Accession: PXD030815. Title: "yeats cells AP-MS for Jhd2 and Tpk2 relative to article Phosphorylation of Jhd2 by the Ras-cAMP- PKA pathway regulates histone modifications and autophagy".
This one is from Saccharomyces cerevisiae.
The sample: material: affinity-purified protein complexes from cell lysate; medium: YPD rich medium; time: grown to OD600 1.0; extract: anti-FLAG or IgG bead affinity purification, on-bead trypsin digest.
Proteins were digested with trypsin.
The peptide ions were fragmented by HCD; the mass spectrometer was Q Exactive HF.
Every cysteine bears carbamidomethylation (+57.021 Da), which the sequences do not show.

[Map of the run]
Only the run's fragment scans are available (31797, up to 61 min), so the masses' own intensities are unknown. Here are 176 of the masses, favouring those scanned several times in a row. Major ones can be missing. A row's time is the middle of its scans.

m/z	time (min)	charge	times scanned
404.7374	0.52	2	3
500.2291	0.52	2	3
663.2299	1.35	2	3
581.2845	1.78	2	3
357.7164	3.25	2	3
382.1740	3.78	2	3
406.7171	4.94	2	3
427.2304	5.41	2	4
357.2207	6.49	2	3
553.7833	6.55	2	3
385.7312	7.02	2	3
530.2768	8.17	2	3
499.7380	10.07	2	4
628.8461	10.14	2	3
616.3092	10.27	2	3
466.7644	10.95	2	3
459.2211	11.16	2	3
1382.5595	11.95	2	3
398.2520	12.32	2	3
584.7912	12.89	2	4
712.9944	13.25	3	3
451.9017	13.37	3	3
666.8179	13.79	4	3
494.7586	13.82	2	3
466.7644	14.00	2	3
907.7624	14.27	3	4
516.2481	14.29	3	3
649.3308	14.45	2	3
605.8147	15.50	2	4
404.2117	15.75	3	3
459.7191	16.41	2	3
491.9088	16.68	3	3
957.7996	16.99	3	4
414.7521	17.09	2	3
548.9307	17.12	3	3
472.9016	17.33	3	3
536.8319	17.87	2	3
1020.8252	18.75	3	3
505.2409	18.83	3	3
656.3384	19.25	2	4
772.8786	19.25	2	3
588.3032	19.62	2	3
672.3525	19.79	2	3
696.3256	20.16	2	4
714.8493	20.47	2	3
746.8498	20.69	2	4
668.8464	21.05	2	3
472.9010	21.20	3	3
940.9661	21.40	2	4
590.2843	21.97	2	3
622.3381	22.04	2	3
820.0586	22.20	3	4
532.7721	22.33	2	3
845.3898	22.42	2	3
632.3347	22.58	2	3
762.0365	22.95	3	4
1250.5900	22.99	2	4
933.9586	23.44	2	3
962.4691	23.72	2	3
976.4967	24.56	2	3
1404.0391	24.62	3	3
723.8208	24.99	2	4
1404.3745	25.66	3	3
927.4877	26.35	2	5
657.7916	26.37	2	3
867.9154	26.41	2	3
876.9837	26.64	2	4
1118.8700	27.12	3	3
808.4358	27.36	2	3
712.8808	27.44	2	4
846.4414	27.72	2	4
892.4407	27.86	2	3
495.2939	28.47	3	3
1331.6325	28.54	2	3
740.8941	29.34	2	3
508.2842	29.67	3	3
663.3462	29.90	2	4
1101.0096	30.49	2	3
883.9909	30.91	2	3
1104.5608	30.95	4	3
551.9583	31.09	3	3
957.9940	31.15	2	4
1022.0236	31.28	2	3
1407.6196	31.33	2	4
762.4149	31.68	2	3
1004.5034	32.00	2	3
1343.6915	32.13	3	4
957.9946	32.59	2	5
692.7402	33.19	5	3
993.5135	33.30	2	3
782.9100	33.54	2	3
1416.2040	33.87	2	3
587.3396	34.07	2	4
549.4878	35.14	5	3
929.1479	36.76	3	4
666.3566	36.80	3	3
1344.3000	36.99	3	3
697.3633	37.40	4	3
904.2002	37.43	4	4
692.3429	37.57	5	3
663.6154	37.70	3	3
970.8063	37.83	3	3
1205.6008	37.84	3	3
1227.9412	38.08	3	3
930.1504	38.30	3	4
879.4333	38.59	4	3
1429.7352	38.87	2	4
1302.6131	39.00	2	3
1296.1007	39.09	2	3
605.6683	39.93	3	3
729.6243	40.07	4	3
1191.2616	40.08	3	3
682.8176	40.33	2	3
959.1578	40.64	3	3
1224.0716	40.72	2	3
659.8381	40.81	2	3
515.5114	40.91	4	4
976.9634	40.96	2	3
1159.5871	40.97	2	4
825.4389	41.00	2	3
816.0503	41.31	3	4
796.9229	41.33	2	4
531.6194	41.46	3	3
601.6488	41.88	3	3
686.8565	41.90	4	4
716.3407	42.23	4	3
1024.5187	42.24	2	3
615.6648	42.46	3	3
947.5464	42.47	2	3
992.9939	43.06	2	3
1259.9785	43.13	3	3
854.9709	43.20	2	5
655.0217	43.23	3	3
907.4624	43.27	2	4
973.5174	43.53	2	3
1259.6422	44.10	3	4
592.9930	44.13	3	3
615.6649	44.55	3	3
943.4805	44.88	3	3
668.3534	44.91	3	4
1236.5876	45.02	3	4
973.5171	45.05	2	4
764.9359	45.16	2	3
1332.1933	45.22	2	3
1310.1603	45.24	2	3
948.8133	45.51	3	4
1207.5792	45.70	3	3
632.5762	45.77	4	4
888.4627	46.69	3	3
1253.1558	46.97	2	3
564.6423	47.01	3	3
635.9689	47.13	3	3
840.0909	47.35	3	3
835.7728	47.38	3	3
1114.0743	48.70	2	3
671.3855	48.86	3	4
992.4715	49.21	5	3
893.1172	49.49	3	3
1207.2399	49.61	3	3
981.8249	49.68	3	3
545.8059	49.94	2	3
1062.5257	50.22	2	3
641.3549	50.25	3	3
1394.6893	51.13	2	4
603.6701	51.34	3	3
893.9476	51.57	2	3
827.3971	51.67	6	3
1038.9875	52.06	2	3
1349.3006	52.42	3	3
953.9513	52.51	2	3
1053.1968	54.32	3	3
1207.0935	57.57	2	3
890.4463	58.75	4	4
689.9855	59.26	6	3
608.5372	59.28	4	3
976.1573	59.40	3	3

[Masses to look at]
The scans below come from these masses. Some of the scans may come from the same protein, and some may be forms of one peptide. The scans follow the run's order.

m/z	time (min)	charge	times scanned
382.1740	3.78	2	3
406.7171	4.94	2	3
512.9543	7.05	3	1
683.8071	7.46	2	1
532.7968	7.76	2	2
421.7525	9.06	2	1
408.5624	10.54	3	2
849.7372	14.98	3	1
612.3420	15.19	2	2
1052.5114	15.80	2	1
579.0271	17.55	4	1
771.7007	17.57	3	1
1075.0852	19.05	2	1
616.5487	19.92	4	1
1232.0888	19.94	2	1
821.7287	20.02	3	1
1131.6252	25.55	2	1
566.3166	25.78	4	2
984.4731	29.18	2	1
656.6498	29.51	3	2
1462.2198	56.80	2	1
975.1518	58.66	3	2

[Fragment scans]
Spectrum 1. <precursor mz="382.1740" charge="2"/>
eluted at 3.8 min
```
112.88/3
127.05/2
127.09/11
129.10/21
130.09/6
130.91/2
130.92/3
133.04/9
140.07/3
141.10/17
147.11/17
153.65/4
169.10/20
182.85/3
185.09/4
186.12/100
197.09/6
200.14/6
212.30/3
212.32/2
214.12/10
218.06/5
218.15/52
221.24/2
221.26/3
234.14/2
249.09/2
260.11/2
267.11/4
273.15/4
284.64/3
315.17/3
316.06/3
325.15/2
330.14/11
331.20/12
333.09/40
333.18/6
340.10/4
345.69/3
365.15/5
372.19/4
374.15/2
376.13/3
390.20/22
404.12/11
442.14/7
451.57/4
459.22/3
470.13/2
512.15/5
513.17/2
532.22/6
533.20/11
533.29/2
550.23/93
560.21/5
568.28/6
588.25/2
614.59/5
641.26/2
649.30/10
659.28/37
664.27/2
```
Shortlist: {"NVCGDAK": 0.99}
Protein: Elongation factor 1-alpha (TEF1, P02994)
Peak identities: 147.11 = y_1, 218.15 = y_2, 333.18 = y_3, 390.20 = y_4, 550.23 = y_5, 649.30 = y_6, 325.15 = y_6^2, 214.12 = b_2, 374.15 = b_3, 129.10 = y_1-H2O, 130.09 = y_1-NH3, 200.14 = y_2-H2O, 315.17 = y_3-H2O, 372.19 = y_4-H2O, 532.22 = y_5-H2O, 533.20 = y_5-NH3, 267.11 = y_5-NH3^2, 197.09 = b_2-NH3, 186.12 = a_2, 218.06 = internal-CG, 260.11 = internal-VC, 333.09 = internal-CGD, 404.12 = internal-CGDA, 133.04 = Imm-C(cam)

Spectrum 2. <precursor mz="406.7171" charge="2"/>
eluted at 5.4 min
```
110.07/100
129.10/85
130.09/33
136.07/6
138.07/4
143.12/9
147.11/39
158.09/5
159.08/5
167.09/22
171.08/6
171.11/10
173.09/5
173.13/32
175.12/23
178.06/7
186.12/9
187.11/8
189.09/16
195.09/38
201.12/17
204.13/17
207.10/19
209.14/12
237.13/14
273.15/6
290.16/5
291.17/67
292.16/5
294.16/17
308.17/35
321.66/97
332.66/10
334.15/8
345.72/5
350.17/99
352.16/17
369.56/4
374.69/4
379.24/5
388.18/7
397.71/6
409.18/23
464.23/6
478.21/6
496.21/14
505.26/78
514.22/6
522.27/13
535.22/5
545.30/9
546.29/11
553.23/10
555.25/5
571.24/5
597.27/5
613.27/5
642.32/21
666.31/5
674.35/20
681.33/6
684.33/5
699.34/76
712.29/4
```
Shortlist: {"IGHVDSGK": 0.99}
Protein: Elongation factor 1-alpha (TEF1, P02994)
Peak identities: 147.11 = y_1, 204.13 = y_2, 291.17 = y_3, 505.26 = y_5, 642.32 = y_6, 321.66 = y_6^2, 699.34 = y_7, 350.17 = y_7^2, 171.11 = b_2, 308.17 = b_3, 522.27 = b_5, 129.10 = y_1-H2O, 130.09 = y_1-NH3, 186.12 = y_2-H2O, 187.11 = y_2-NH3, 388.18 = y_4-H2O, 195.09 = y_4-NH3^2, 681.33 = y_7-H2O, 143.12 = a_2, 397.71 = precursor-H2O^2, 209.14 = internal-HV-CO, 237.13 = internal-HV, 294.16 = internal-GHV, 352.16 = internal-HVD, 409.18 = internal-GHVD, 110.07 = Imm-H

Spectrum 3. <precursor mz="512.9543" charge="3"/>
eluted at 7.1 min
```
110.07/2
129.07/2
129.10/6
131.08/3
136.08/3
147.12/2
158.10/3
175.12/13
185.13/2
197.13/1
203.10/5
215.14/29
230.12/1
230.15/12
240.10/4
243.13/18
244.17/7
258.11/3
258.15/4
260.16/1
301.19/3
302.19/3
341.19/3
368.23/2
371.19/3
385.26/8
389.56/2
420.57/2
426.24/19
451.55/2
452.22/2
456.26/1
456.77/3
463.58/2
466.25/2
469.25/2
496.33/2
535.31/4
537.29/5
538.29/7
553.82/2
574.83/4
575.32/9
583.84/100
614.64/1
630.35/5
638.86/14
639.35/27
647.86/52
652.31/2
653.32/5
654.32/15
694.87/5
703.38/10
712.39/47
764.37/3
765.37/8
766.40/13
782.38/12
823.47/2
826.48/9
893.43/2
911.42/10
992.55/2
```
Shortlist: {"IEQPSRPTDKPLR": 0.99}
Protein: Elongation factor 1-alpha (TEF1, P02994)
Peak identities: 175.12 = y_1, 385.26 = y_3, 826.48 = y_7, 535.31 = y_9^2, 583.84 = y_10^2, 389.56 = y_10^3, 647.86 = y_11^2, 712.39 = y_12^2, 243.13 = b_2, 371.19 = b_3, 496.33 = y_4-NH3, 574.83 = y_10-H2O^2, 575.32 = y_10-NH3^2, 638.86 = y_11-H2O^2, 639.35 = y_11-NH3^2, 703.38 = y_12-H2O^2, 215.14 = a_2, 341.19 = internal-PSR, 469.25 = internal-QPSR, 654.32 = internal-PSRPTD

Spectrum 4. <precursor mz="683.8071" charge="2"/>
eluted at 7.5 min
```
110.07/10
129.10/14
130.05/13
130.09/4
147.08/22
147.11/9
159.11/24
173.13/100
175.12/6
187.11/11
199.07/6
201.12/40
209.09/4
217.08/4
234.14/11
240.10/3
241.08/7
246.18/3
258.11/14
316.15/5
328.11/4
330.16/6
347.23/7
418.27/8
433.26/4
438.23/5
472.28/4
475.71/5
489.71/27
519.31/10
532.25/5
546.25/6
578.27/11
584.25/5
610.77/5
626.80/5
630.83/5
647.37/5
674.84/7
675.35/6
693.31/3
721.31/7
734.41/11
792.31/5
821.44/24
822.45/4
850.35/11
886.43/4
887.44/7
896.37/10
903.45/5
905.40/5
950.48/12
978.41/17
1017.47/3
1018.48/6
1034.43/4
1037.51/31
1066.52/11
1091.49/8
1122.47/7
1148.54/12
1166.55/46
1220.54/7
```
Shortlist: {"SVEMHHEQLEQ": 0.99}
Protein: Elongation factor 1-alpha (TEF1, P02994)
Peak identities: 147.08 = y_1, 187.11 = b_2, 316.15 = b_3, 584.25 = b_5, 721.31 = b_6, 850.35 = b_7, 978.41 = b_8, 489.71 = b_8^2, 1091.49 = b_9, 546.25 = b_9^2, 1220.54 = b_10, 610.77 = b_10^2, 130.05 = y_1-NH3, 258.11 = y_2-H2O, 1034.43 = y_8-NH3, 159.11 = a_2, 693.31 = a_6, 110.07 = Imm-H

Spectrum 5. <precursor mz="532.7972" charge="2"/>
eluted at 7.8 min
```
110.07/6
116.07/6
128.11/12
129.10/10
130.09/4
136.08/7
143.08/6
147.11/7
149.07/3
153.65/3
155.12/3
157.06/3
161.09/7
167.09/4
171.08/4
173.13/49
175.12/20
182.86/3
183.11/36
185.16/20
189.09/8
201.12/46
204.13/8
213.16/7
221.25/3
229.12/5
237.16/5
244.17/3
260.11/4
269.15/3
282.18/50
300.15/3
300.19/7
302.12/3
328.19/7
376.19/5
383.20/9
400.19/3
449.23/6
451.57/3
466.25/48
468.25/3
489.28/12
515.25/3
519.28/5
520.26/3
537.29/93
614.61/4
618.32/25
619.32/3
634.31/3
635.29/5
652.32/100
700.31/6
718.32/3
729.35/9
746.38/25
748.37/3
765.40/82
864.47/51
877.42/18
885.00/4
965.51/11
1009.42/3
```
Shortlist: {"VTVIDAPGHR": 0.99}
Protein: Elongation factor 1-alpha (TEF1, P02994)
Peak identities: 175.12 = y_1, 466.25 = y_4, 537.29 = y_5, 269.15 = y_5^2, 652.32 = y_6, 765.40 = y_7, 383.20 = y_7^2, 864.47 = y_8, 965.51 = y_9, 201.12 = b_2, 300.19 = b_3, 449.23 = y_4-NH3, 520.26 = y_5-NH3, 634.31 = y_6-H2O, 635.29 = y_6-NH3, 748.37 = y_7-NH3, 183.11 = b_2-H2O, 282.18 = b_3-H2O, 173.13 = a_2, 185.16 = internal-VI-CO, 213.16 = internal-VI, 229.12 = internal-ID, 300.15 = internal-IDA, 328.19 = internal-VID, 110.07 = Imm-H

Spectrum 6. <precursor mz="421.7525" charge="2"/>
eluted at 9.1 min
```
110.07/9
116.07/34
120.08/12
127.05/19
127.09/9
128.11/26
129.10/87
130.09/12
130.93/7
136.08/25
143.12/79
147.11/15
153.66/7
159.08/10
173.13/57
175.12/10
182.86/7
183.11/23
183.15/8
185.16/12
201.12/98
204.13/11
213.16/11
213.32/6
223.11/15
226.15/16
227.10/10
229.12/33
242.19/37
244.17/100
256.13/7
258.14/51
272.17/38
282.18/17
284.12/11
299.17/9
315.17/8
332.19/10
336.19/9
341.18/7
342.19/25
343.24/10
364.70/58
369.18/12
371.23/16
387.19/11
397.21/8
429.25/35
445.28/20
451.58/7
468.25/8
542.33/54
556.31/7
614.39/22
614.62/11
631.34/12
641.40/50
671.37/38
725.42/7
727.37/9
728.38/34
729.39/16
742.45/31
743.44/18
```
Shortlist: {"VETGVIKP": 0.98}
Protein: Elongation factor 1-alpha (TEF1, P02994)
Peak identities: 116.07 = y_1, 244.17 = y_2, 614.39 = y_6, 743.44 = y_7, 229.12 = b_2, 387.19 = b_4, 226.15 = y_2-H2O, 725.42 = y_7-H2O, 369.18 = b_4-H2O, 468.25 = b_5-H2O, 201.12 = a_2, 258.14 = internal-TGV, 371.23 = internal-TGVI

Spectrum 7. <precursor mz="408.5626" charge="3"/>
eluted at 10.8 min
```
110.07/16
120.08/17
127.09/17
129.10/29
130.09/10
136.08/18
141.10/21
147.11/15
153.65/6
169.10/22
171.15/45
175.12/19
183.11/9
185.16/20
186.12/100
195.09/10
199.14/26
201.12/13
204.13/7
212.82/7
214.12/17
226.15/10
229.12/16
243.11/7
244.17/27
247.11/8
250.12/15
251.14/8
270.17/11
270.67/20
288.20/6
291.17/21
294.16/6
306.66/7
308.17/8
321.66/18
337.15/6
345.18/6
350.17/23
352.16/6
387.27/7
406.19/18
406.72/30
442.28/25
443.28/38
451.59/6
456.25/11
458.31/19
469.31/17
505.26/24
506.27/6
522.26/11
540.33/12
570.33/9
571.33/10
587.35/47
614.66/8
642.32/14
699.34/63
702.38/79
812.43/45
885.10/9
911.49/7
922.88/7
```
Against scan 2, this peptide measures about 411.25 Da heavier. Shared peaks include that scan's y_1, y_2, y_3, y_5, y_6, y_6^2, y_7 and y_7^2.
Shortlist: {"NVVVIGHVDSGK": 0.99}
Protein: Elongation factor 1-alpha (TEF1, P02994)
Peak identities: 147.11 = y_1, 204.13 = y_2, 291.17 = y_3, 406.19 = y_4, 505.26 = y_5, 642.32 = y_6, 321.66 = y_6^2, 699.34 = y_7, 350.17 = y_7^2, 812.43 = y_8, 406.72 = y_8^2, 911.49 = y_9, 456.25 = y_9^2, 214.12 = b_2, 129.10 = y_1-H2O, 130.09 = y_1-NH3, 195.09 = y_4-NH3^2, 186.12 = a_2, 294.16 = internal-GHV, 308.17 = internal-IGH, 352.16 = internal-HVD, 110.07 = Imm-H

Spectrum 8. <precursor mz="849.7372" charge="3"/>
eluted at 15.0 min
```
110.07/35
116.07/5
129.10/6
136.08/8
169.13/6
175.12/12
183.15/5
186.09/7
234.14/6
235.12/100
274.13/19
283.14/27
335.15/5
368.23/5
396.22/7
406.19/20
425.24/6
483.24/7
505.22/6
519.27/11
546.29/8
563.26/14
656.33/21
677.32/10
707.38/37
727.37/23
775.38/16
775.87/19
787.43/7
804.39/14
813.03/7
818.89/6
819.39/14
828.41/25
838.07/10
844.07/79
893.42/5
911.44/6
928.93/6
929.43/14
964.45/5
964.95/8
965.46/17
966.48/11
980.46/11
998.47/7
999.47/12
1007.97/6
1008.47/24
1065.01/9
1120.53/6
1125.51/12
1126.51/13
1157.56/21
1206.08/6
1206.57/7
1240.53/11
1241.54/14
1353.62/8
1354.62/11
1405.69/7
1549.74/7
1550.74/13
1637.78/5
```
Shortlist: {"HPGQISAGYSPVLDCHTAHIACR": 0.99}
Protein: Elongation factor 1-alpha (TEF1, P02994)
Peak identities: 175.12 = y_1, 335.15 = y_2, 406.19 = y_3, 519.27 = y_4, 656.33 = y_5, 727.37 = y_6, 828.41 = y_7, 483.24 = y_8^2, 1125.51 = y_9, 563.26 = y_9^2, 1240.53 = y_10, 1353.62 = y_11, 677.32 = y_11^2, 1549.74 = y_13, 775.38 = y_13^2, 818.89 = y_14^2, 928.93 = y_16^2, 964.45 = y_17^2, 1007.97 = y_18^2, 235.12 = b_2, 911.44 = b_9, 998.47 = b_10, 274.13 = b_3-H2O, 893.42 = b_9-H2O, 980.46 = b_10-H2O, 844.07 = precursor-NH3^3, 186.09 = internal-GQ, 283.14 = internal-PGQ, 396.22 = internal-PGQI, 425.24 = internal-PVLD, 110.07 = Imm-H, 136.08 = Imm-Y, 775.87 = y_13^2 M+1, 964.95 = y_17^2 M+1, 965.46 = y_17^2 M+2, 1126.51 = y_9 M+1, 1241.54 = y_10 M+1, 1354.62 = y_11 M+1

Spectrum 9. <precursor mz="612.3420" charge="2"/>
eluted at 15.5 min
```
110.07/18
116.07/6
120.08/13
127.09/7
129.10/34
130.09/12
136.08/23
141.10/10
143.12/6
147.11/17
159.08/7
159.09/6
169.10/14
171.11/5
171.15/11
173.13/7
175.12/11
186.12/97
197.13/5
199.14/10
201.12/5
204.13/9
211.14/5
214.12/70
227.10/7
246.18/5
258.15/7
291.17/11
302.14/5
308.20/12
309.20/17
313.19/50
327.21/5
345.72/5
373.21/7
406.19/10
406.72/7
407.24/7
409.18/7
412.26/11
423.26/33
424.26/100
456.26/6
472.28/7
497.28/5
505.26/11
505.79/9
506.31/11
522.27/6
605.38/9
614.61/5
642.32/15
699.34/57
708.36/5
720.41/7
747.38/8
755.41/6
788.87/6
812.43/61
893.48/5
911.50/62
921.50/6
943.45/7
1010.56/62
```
The same neutral mass as scan 7, in a different charge state, but 5 min later. Shared peaks include that scan's y_4, y_5, y_6, y_7, y_8, y_8^2, y_9 and y_9^2.
Shortlist: {"NVVVIGHVDSGK": 0.99}
Protein: Elongation factor 1-alpha (TEF1, P02994)
Peak identities: 147.11 = y_1, 204.13 = y_2, 291.17 = y_3, 406.19 = y_4, 505.26 = y_5, 642.32 = y_6, 699.34 = y_7, 812.43 = y_8, 406.72 = y_8^2, 911.50 = y_9, 456.26 = y_9^2, 1010.56 = y_10, 505.79 = y_10^2, 214.12 = b_2, 313.19 = b_3, 412.26 = b_4, 129.10 = y_1-H2O, 130.09 = y_1-NH3, 893.48 = y_9-H2O, 186.12 = a_2, 143.12 = internal-IG-CO, 171.11 = internal-IG, 171.15 = internal-VV-CO, 199.14 = internal-VV, 302.14 = internal-VDS, 407.24 = internal-VIGH, 409.18 = internal-GHVD, 110.07 = Imm-H

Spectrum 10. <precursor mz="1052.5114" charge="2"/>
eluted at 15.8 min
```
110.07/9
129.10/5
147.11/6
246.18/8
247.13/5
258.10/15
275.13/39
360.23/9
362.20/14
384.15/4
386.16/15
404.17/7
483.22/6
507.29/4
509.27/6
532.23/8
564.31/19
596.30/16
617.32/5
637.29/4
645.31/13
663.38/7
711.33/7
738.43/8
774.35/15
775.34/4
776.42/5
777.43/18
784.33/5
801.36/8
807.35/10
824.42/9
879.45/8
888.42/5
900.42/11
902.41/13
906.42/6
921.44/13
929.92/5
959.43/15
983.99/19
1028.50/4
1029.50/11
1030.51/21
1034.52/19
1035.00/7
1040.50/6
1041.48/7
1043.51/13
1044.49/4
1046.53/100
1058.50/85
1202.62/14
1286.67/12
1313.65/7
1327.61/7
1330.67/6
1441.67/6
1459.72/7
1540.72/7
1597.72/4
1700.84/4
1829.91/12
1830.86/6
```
Shortlist: {"HHEQLEQGVPGDNVGFNVK": 0.99}
Protein: Elongation factor 1-alpha (TEF1, P02994)
Peak identities: 147.11 = y_1, 246.18 = y_2, 360.23 = y_3, 507.29 = y_4, 564.31 = y_5, 663.38 = y_6, 777.43 = y_7, 1046.53 = y_10, 1202.62 = y_12, 1330.67 = y_13, 1459.72 = y_14, 1829.91 = y_17, 983.99 = y_18^2, 275.13 = b_2, 404.17 = b_3, 532.23 = b_4, 645.31 = b_5, 774.35 = b_6, 902.41 = b_7, 959.43 = b_8, 1058.50 = b_9, 1327.61 = b_12, 1540.72 = b_14, 1597.72 = b_15, 929.92 = b_17^2, 129.10 = y_1-H2O, 1029.50 = y_10-NH3, 1313.65 = y_13-NH3, 386.16 = b_3-H2O, 1040.50 = b_9-H2O, 1041.48 = b_9-NH3, 247.13 = a_2, 617.32 = a_5, 1030.51 = a_9, 1043.51 = precursor-H2O^2, 384.15 = internal-PGDN, 483.22 = internal-PGDNV, 110.07 = Imm-H

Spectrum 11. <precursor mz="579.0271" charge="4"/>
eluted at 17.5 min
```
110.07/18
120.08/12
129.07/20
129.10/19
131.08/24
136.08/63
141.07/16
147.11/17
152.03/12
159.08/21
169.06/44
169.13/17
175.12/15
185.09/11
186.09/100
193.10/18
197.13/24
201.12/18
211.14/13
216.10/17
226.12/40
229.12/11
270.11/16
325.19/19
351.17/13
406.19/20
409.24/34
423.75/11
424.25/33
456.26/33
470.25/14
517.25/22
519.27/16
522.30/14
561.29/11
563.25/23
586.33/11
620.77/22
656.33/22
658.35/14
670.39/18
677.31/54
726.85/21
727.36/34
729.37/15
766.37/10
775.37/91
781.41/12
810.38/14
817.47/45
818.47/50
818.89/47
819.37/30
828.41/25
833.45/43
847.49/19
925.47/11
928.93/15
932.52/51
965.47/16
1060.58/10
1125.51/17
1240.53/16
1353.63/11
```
Against scan 8, the neutral mass is about 234.11 Da lighter. The peaks in common include that scan's y_9, y_9^2, y_10, y_11, y_11^2, y_13^2, y_14^2 and y_16^2.
Shortlist: {"GQISAGYSPVLDCHTAHIACR": 0.99}
Protein: Elongation factor 1-alpha (TEF1, P02994)
Peak identities: 175.12 = y_1, 406.19 = y_3, 519.27 = y_4, 656.33 = y_5, 727.36 = y_6, 828.41 = y_7, 965.47 = y_8, 1125.51 = y_9, 563.25 = y_9^2, 1240.53 = y_10, 620.77 = y_10^2, 1353.63 = y_11, 677.31 = y_11^2, 726.85 = y_12^2, 775.37 = y_13^2, 517.25 = y_13^3, 818.89 = y_14^2, 928.93 = y_16^2, 186.09 = b_2, 766.37 = y_13-H2O^2, 810.38 = y_14-NH3^2, 169.06 = b_2-NH3, 129.07 = internal-AG, 131.08 = internal-SA-CO, 141.07 = internal-SA-H2O, 159.08 = internal-SA, 169.13 = internal-PV-CO, 185.09 = internal-SP, 197.13 = internal-PV, 201.12 = internal-IS, 216.10 = internal-SAG, 229.12 = internal-LD, 110.07 = Imm-H, 136.08 = Imm-Y

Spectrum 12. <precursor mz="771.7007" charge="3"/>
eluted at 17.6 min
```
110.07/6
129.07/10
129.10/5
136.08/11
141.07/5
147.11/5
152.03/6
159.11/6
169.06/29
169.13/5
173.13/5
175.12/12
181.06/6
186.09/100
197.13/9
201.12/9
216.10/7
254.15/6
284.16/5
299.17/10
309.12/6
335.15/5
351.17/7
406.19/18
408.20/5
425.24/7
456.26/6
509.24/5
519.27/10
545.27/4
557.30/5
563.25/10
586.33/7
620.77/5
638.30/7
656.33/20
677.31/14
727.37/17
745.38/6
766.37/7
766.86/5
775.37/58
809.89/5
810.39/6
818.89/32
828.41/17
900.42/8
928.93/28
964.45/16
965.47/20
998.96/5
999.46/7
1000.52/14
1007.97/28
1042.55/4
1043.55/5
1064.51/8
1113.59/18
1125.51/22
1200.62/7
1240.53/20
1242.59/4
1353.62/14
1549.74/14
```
Same neutral mass as scan 11, at another charge and at about the same time. Shared peaks include that scan's y_9, y_9^2, y_10, y_10^2, y_11, y_13^2, y_14^2 and y_16^2.
Shortlist: {"GQISAGYSPVLDCHTAHIACR": 0.99}
Protein: Elongation factor 1-alpha (TEF1, P02994)
Peak identities: 175.12 = y_1, 335.15 = y_2, 406.19 = y_3, 519.27 = y_4, 656.33 = y_5, 727.37 = y_6, 828.41 = y_7, 965.47 = y_8, 1125.51 = y_9, 563.25 = y_9^2, 1240.53 = y_10, 620.77 = y_10^2, 1353.62 = y_11, 1549.74 = y_13, 775.37 = y_13^2, 818.89 = y_14^2, 900.42 = y_15^2, 928.93 = y_16^2, 964.45 = y_17^2, 1007.97 = y_18^2, 1064.51 = y_19^2, 186.09 = b_2, 299.17 = b_3, 766.37 = y_13-H2O^2, 766.86 = y_13-NH3^2, 809.89 = y_14-H2O^2, 998.96 = y_18-H2O^2, 169.06 = b_2-NH3, 129.07 = internal-AG, 169.13 = internal-PV-CO, 173.13 = internal-IS-CO, 197.13 = internal-PV, 201.12 = internal-IS, 216.10 = internal-SAG, 284.16 = internal-SPV, 425.24 = internal-PVLD, 110.07 = Imm-H, 136.08 = Imm-Y, 810.39 = y_14-H2O^2 M+1, 999.46 = y_18-H2O^2 M+1

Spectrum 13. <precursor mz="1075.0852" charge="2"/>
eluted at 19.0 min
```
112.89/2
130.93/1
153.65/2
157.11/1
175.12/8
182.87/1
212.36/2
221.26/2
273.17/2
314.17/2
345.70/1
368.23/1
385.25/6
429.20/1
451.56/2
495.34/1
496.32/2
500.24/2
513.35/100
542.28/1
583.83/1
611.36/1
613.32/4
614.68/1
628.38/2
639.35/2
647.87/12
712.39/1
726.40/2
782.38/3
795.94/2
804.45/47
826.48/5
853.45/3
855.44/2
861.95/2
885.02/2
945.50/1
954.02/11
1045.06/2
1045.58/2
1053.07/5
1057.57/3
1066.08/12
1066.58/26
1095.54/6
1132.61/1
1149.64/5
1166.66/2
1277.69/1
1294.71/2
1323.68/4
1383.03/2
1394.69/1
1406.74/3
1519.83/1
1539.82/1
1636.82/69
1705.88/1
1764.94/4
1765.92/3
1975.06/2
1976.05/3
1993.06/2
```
Compared with scan 3, the neutral mass is about 612.31 Da heavier. Recurring here: scan 3's y_1, y_3, y_7, y_10^2, y_11^2 and y_12^2. Moved by the same mass: that scan's b_2 to 855.44 (b_8 here).
Shortlist: {"LEAIDAIEQPSRPTDKPLR": 0.99}
Protein: Elongation factor 1-alpha (TEF1, P02994)
Peak identities: 175.12 = y_1, 385.25 = y_3, 513.35 = y_4, 628.38 = y_5, 826.48 = y_7, 1166.66 = y_10, 583.83 = y_10^2, 1294.71 = y_11, 647.87 = y_11^2, 712.39 = y_12^2, 804.45 = y_14^2, 861.95 = y_15^2, 954.02 = y_17^2, 314.17 = b_3, 542.28 = b_5, 613.32 = b_6, 726.40 = b_7, 855.44 = b_8, 1323.68 = b_12, 1636.82 = b_15, 1975.06 = b_18, 157.11 = y_1-H2O, 368.23 = y_3-NH3, 495.34 = y_4-H2O, 496.32 = y_4-NH3, 1149.64 = y_10-NH3, 1277.69 = y_11-NH3, 639.35 = y_11-NH3^2, 1406.74 = y_12-NH3, 1519.83 = y_13-NH3, 795.94 = y_14-NH3^2, 1705.88 = y_15-NH3, 853.45 = y_15-NH3^2, 945.50 = y_17-NH3^2, 1066.08 = precursor-H2O^2, 1066.58 = precursor-NH3^2, 429.20 = internal-EAID, 1976.05 = b_18 M+1

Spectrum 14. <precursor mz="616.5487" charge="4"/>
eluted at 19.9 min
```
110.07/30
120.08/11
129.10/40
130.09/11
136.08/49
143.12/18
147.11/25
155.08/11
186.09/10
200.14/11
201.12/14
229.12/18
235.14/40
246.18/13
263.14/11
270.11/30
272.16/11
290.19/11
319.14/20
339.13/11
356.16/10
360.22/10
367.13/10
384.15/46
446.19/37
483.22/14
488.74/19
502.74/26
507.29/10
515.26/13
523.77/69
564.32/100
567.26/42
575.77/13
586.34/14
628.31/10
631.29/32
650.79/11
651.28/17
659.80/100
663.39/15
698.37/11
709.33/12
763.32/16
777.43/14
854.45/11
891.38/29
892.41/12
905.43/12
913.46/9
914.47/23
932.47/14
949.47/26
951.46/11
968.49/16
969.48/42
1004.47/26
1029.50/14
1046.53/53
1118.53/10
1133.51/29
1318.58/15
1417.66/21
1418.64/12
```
Compared with scan 10, the neutral mass is about 359.16 Da heavier. Shared peaks include that scan's y_1, y_2, y_3, y_4, y_5, y_6, y_7 and y_10. Moved by the same mass: scan 10's b_3 to 763.32 (b_6 here), b_4 to 891.38 (b_7 here), b_5 to 1004.47 (b_8 here), b_6 to 1133.51 (b_9 here), b_8 to 1318.58 (b_11 here).
Shortlist: {"VEMHHEQLEQGVPGDNVGFNVK": 0.99}
Protein: Elongation factor 1-alpha (TEF1, P02994)
Peak identities: 147.11 = y_1, 246.18 = y_2, 360.22 = y_3, 507.29 = y_4, 564.32 = y_5, 663.39 = y_6, 777.43 = y_7, 949.47 = y_9, 1046.53 = y_10, 523.77 = y_10^2, 229.12 = b_2, 763.32 = b_6, 891.38 = b_7, 446.19 = b_7^2, 1004.47 = b_8, 502.74 = b_8^2, 1133.51 = b_9, 567.26 = b_9^2, 631.29 = b_10^2, 1318.58 = b_11, 659.80 = b_11^2, 1417.66 = b_12, 709.33 = b_12^2, 129.10 = y_1-H2O, 130.09 = y_1-NH3, 1029.50 = y_10-NH3, 515.26 = y_10-NH3^2, 650.79 = b_11-H2O^2, 201.12 = a_2, 155.08 = internal-PG, 186.09 = internal-QG, 270.11 = internal-PGD, 319.14 = internal-GFN, 384.15 = internal-PGDN, 483.22 = internal-PGDNV, 110.07 = Imm-H, 120.08 = Imm-F

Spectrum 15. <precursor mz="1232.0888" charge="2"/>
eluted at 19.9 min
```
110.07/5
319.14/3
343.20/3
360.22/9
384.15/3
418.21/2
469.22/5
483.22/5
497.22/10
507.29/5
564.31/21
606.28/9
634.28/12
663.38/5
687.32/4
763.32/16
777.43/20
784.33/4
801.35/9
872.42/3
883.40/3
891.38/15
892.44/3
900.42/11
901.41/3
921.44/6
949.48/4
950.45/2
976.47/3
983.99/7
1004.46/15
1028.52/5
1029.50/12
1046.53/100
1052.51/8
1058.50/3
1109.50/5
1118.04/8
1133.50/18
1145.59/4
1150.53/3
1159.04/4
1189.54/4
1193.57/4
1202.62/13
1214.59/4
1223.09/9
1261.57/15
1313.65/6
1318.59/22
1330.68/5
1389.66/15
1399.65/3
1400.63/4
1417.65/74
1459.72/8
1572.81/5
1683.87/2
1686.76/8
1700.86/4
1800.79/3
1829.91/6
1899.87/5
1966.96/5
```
The same neutral mass as scan 14, at another charge and at about the same time. Shared peaks include that scan's b_12, y_3, y_4, y_5, y_6, y_7, y_9 and y_10.
Shortlist: {"VEMHHEQLEQGVPGDNVGFNVK": 0.99}
Protein: Elongation factor 1-alpha (TEF1, P02994)
Peak identities: 360.22 = y_3, 507.29 = y_4, 564.31 = y_5, 663.38 = y_6, 777.43 = y_7, 949.48 = y_9, 1046.53 = y_10, 1145.59 = y_11, 1202.62 = y_12, 1330.68 = y_13, 1459.72 = y_14, 1572.81 = y_15, 1700.86 = y_16, 1829.91 = y_17, 1966.96 = y_18, 983.99 = y_18^2, 1052.51 = y_19^2, 1118.04 = y_20^2, 497.22 = b_4, 634.28 = b_5, 763.32 = b_6, 891.38 = b_7, 1004.46 = b_8, 1133.50 = b_9, 1261.57 = b_10, 1318.59 = b_11, 1417.65 = b_12, 1686.76 = b_15, 1800.79 = b_16, 1899.87 = b_17, 1109.50 = b_20^2, 1159.04 = b_21^2, 343.20 = y_3-NH3, 1028.52 = y_10-H2O, 1029.50 = y_10-NH3, 1313.65 = y_13-NH3, 1399.65 = b_12-H2O, 1400.63 = b_12-NH3, 1150.53 = b_21-NH3^2, 469.22 = a_4, 606.28 = a_5, 976.47 = a_8, 1389.66 = a_12, 1223.09 = precursor-H2O^2, 319.14 = internal-GFN, 384.15 = internal-PGDN, 418.21 = internal-NVGF, 483.22 = internal-PGDNV, 110.07 = Imm-H

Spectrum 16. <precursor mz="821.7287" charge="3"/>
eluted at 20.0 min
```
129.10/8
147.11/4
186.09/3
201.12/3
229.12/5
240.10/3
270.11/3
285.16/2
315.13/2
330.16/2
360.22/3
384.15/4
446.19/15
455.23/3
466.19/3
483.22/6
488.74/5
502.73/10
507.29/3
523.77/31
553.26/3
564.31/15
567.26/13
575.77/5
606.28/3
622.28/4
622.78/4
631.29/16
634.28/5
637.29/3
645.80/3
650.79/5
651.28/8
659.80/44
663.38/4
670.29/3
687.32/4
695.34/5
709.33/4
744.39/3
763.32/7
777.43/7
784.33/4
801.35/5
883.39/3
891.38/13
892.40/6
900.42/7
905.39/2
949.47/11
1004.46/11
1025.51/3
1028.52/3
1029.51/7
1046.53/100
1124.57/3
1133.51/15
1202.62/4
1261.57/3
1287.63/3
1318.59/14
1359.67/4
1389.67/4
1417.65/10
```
The same neutral mass as scan 15, at another charge and at about the same time. Recurring here: that scan's y_3, y_4, y_5, y_6, y_7, y_9, y_10 and y_12.
Shortlist: {"VEMHHEQLEQGVPGDNVGFNVK": 0.99}
Protein: Elongation factor 1-alpha (TEF1, P02994)
Peak identities: 147.11 = y_1, 360.22 = y_3, 507.29 = y_4, 564.31 = y_5, 663.38 = y_6, 777.43 = y_7, 949.47 = y_9, 1046.53 = y_10, 523.77 = y_10^2, 1202.62 = y_12, 229.12 = b_2, 634.28 = b_5, 763.32 = b_6, 891.38 = b_7, 446.19 = b_7^2, 1004.46 = b_8, 502.73 = b_8^2, 1133.51 = b_9, 567.26 = b_9^2, 1261.57 = b_10, 631.29 = b_10^2, 1318.59 = b_11, 659.80 = b_11^2, 1417.65 = b_12, 709.33 = b_12^2, 129.10 = y_1-H2O, 1028.52 = y_10-H2O, 1029.51 = y_10-NH3, 622.28 = b_10-H2O^2, 622.78 = b_10-NH3^2, 650.79 = b_11-H2O^2, 651.28 = b_11-NH3^2, 201.12 = a_2, 606.28 = a_5, 1389.67 = a_12, 186.09 = internal-QG, 270.11 = internal-PGD, 285.16 = internal-QGV, 315.13 = internal-EQG, 384.15 = internal-PGDN, 483.22 = internal-PGDNV

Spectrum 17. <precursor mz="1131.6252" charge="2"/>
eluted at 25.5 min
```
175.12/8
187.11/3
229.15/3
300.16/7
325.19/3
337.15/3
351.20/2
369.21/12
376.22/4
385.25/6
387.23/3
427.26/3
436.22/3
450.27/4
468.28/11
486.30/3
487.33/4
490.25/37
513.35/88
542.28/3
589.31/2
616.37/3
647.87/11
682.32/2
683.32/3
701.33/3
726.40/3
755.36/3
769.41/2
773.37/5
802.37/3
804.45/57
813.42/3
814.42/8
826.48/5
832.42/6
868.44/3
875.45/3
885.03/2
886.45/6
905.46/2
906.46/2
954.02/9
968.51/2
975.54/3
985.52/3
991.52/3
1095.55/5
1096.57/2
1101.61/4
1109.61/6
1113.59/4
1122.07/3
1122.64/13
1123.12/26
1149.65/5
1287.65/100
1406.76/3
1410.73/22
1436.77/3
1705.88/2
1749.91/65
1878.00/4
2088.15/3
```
Relative to scan 13, this peptide measures about 113.08 Da heavier. Shared peaks include that scan's y_1, y_3, y_4, y_7, y_11^2, y_14^2 and y_17^2. Moved by the same mass: that scan's b_3 to 427.26 (b_4 here), b_6 to 726.40 (b_7 here), b_8 to 968.51 (b_9 here), b_12 to 1436.77 (b_13 here), b_15 to 1749.91 (b_16 here).
Shortlist: {"LLEAIDAIEQPSRPTDKPLR": 0.99}
Protein: Elongation factor 1-alpha (TEF1, P02994)
Peak identities: 175.12 = y_1, 385.25 = y_3, 513.35 = y_4, 826.48 = y_7, 647.87 = y_11^2, 804.45 = y_14^2, 954.02 = y_17^2, 427.26 = b_4, 726.40 = b_7, 968.51 = b_9, 1096.57 = b_10, 1436.77 = b_13, 1749.91 = b_16, 875.45 = b_16^2, 1878.00 = b_17, 2088.15 = b_19, 1149.65 = y_10-NH3, 1406.76 = y_12-NH3, 1705.88 = y_15-NH3, 1122.64 = precursor-H2O^2, 1123.12 = precursor-NH3^2, 300.16 = internal-AID

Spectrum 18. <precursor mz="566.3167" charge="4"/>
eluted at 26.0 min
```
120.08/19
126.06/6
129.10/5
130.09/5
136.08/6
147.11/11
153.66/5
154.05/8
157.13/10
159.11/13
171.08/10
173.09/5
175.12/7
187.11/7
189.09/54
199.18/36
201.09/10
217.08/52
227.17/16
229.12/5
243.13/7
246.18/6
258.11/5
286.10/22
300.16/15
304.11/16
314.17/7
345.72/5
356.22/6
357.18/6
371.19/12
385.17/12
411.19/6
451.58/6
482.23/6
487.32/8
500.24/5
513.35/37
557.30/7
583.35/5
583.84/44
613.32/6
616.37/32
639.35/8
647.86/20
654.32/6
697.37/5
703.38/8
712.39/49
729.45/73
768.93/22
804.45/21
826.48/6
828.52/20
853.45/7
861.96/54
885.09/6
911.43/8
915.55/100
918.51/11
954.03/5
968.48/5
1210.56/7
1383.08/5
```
Same neutral mass as scan 17, in a different charge state and at about the same time. Recurring here: that scan's y_1, y_4, y_7, y_11^2, y_14^2 and y_17^2.
Shortlist: {"LLEAIDAIEQPSRPTDKPLR": 0.99}
Protein: Elongation factor 1-alpha (TEF1, P02994)
Peak identities: 175.12 = y_1, 513.35 = y_4, 826.48 = y_7, 583.84 = y_10^2, 647.86 = y_11^2, 712.39 = y_12^2, 768.93 = y_13^2, 804.45 = y_14^2, 861.96 = y_15^2, 918.51 = y_16^2, 954.03 = y_17^2, 227.17 = b_2, 356.22 = b_3, 639.35 = y_11-NH3^2, 703.38 = y_12-H2O^2, 853.45 = y_15-NH3^2, 199.18 = a_2, 300.16 = internal-AID, 314.17 = internal-LEA, 371.19 = internal-IEQ, 654.32 = internal-PSRPTD

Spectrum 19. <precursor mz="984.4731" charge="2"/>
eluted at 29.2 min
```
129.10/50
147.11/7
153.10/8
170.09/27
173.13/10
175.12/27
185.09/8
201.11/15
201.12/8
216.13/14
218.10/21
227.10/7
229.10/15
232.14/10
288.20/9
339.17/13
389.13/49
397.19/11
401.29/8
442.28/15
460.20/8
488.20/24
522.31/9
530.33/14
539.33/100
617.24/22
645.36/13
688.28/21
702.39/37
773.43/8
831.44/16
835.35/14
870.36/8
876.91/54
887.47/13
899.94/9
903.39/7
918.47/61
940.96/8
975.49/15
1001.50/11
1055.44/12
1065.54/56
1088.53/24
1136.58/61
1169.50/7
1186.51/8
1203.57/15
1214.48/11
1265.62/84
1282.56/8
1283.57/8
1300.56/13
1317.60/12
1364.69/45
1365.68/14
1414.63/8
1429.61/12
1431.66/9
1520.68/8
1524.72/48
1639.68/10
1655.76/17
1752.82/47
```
Shortlist: {"SKPMCVEAFSEYPPLGR": 0.99}
Protein: Elongation factor 1-alpha (TEF1, P02994)
Peak identities: 175.12 = y_1, 232.14 = y_2, 442.28 = y_4, 539.33 = y_5, 702.39 = y_6, 831.44 = y_7, 918.47 = y_8, 1065.54 = y_9, 1136.58 = y_10, 1265.62 = y_11, 1364.69 = y_12, 1524.72 = y_13, 1655.76 = y_14, 1752.82 = y_15, 876.91 = y_15^2, 940.96 = y_16^2, 216.13 = b_2, 1429.61 = b_12, 522.31 = y_5-NH3, 389.13 = internal-PMC, 488.20 = internal-PMCV, 617.24 = internal-PMCVE, 688.28 = internal-PMCVEA

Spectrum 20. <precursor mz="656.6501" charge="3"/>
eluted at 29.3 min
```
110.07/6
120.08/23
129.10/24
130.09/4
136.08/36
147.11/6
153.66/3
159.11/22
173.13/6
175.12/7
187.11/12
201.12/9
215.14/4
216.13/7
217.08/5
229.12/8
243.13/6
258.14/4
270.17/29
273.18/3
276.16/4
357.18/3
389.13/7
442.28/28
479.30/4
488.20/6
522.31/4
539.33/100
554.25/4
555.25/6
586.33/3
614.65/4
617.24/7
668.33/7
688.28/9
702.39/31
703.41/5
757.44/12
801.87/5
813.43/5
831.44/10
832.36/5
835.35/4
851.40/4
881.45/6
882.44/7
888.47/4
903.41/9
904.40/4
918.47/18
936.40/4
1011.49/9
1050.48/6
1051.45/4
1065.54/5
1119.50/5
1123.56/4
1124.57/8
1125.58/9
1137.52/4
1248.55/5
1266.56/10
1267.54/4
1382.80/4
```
Same neutral mass as scan 19, in a different charge state and at about the same time. Recurring here: that scan's b_2, y_1, y_4, y_5, y_6, y_7, y_8 and y_9.
Shortlist: {"SKPMCVEAFSEYPPLGR": 0.99}
Protein: Elongation factor 1-alpha (TEF1, P02994)
Peak identities: 175.12 = y_1, 442.28 = y_4, 539.33 = y_5, 270.17 = y_5^2, 702.39 = y_6, 831.44 = y_7, 918.47 = y_8, 1065.54 = y_9, 216.13 = b_2, 903.41 = b_8, 1050.48 = b_9, 1137.52 = b_10, 1266.56 = b_11, 522.31 = y_5-NH3, 813.43 = y_7-H2O, 1119.50 = b_10-H2O, 1248.55 = b_11-H2O, 201.12 = internal-VE-CO, 229.12 = internal-VE, 389.13 = internal-PMC, 488.20 = internal-PMCV, 617.24 = internal-PMCVE, 688.28 = internal-PMCVEA, 120.08 = Imm-F, 136.08 = Imm-Y

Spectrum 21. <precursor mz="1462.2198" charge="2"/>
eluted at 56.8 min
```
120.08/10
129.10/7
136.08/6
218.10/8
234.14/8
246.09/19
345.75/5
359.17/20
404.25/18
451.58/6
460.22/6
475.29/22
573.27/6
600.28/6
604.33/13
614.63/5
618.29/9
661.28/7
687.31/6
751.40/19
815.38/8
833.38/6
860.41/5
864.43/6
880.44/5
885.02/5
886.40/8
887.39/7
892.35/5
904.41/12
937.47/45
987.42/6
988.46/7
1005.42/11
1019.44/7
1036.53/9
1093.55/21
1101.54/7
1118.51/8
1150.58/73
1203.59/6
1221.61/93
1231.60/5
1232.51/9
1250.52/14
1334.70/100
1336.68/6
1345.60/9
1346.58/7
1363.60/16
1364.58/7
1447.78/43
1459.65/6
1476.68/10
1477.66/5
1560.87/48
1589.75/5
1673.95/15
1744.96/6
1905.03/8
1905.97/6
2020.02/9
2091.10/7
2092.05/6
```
Shortlist: {"NMITGTSQADCAILIIAGGVGEFEAGISK": 0.90}
Protein: Elongation factor 1-alpha (TEF1, P02994)
Peak identities: 234.14 = y_2, 404.25 = y_4, 475.29 = y_5, 604.33 = y_6, 751.40 = y_7, 880.44 = y_8, 937.47 = y_9, 1036.53 = y_10, 1093.55 = y_11, 1150.58 = y_12, 1221.61 = y_13, 1334.70 = y_14, 1447.78 = y_15, 1560.87 = y_16, 1673.95 = y_17, 1744.96 = y_18, 1905.03 = y_19, 2020.02 = y_20, 2091.10 = y_21, 246.09 = b_2, 359.17 = b_3, 460.22 = b_4, 618.29 = b_6, 833.38 = b_8, 904.41 = b_9, 1019.44 = b_10, 1250.52 = b_12, 1363.60 = b_13, 1476.68 = b_14, 1589.75 = b_15, 129.10 = y_1-H2O, 1203.59 = y_13-H2O, 600.28 = b_6-H2O, 687.31 = b_7-H2O, 815.38 = b_8-H2O, 886.40 = b_9-H2O, 887.39 = b_9-NH3, 1232.51 = b_12-H2O, 1345.60 = b_13-H2O, 1346.58 = b_13-NH3, 1459.65 = b_14-NH3, 218.10 = a_2, 120.08 = Imm-F

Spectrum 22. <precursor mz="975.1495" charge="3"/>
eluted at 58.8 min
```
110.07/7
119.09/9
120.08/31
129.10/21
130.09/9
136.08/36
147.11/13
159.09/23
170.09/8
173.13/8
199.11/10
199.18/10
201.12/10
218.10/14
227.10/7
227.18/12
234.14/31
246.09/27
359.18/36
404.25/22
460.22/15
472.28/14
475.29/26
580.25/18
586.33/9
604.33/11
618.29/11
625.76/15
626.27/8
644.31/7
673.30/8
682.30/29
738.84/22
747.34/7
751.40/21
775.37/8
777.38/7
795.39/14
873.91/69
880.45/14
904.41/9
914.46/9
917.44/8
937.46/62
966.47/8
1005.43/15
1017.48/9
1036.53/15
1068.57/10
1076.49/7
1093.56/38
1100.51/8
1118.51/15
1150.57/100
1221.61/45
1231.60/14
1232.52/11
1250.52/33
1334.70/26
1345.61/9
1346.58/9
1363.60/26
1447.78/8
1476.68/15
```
The same neutral mass as scan 21, at another charge, but 2 min later. Recurring here: that scan's y_8, y_9, y_10, y_11, y_12, y_13, y_14 and y_15.
Shortlist: {"NMITGTSQADCAILIIAGGVGEFEAGISK": 0.90}
Protein: Elongation factor 1-alpha (TEF1, P02994)
Peak identities: 147.11 = y_1, 234.14 = y_2, 404.25 = y_4, 475.29 = y_5, 604.33 = y_6, 751.40 = y_7, 880.45 = y_8, 937.46 = y_9, 1036.53 = y_10, 1093.56 = y_11, 1150.57 = y_12, 1221.61 = y_13, 1334.70 = y_14, 1447.78 = y_15, 246.09 = b_2, 359.18 = b_3, 460.22 = b_4, 618.29 = b_6, 904.41 = b_9, 1250.52 = b_12, 1363.60 = b_13, 1476.68 = b_14, 129.10 = y_1-H2O, 130.09 = y_1-NH3, 586.33 = y_6-H2O, 1346.58 = b_13-NH3, 218.10 = a_2, 173.13 = internal-IS-CO, 199.18 = internal-IL-CO, 201.12 = internal-IS, 227.18 = internal-IL, 120.08 = Imm-F

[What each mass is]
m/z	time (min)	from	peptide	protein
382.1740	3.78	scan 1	NVCGDAK	TEF1
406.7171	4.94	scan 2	IGHVDSGK	TEF1
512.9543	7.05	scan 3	IEQPSRPTDKPLR	TEF1
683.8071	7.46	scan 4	SVEMHHEQLEQ	TEF1
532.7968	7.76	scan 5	VTVIDAPGHR	TEF1
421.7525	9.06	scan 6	VETGVIKP	TEF1
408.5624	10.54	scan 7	NVVVIGHVDSGK	TEF1
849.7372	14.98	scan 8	HPGQISAGYSPVLDCHTAHIACR	TEF1
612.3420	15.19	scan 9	NVVVIGHVDSGK	TEF1
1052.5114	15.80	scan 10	HHEQLEQGVPGDNVGFNVK	TEF1
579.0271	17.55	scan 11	GQISAGYSPVLDCHTAHIACR	TEF1
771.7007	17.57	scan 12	GQISAGYSPVLDCHTAHIACR	TEF1
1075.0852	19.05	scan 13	LEAIDAIEQPSRPTDKPLR	TEF1
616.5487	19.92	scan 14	VEMHHEQLEQGVPGDNVGFNVK	TEF1
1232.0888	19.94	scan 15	VEMHHEQLEQGVPGDNVGFNVK	TEF1
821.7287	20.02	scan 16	VEMHHEQLEQGVPGDNVGFNVK	TEF1
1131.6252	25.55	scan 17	LLEAIDAIEQPSRPTDKPLR	TEF1
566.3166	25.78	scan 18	LLEAIDAIEQPSRPTDKPLR	TEF1
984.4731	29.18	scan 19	SKPMCVEAFSEYPPLGR	TEF1
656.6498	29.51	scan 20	SKPMCVEAFSEYPPLGR	TEF1
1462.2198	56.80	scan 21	NMITGTSQADCAILIIAGGVGEFEAGISK	TEF1
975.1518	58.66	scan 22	NMITGTSQADCAILIIAGGVGEFEAGISK	TEF1

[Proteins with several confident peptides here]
- Scans 1, 2, 3, 4, 5, 6, 7, 8, 9, 10, 11, 12, 13, 14, 15, 16, 17, 18, 19, 20, 21 and 22: 15 peptides of Elongation factor 1-alpha (TEF1, P02994). These scans cover residues 9-20, 87-96, 101-129, 226-245, 265-272, 289-311, 322-328, 347-369 and 405-421 of its 458 residues.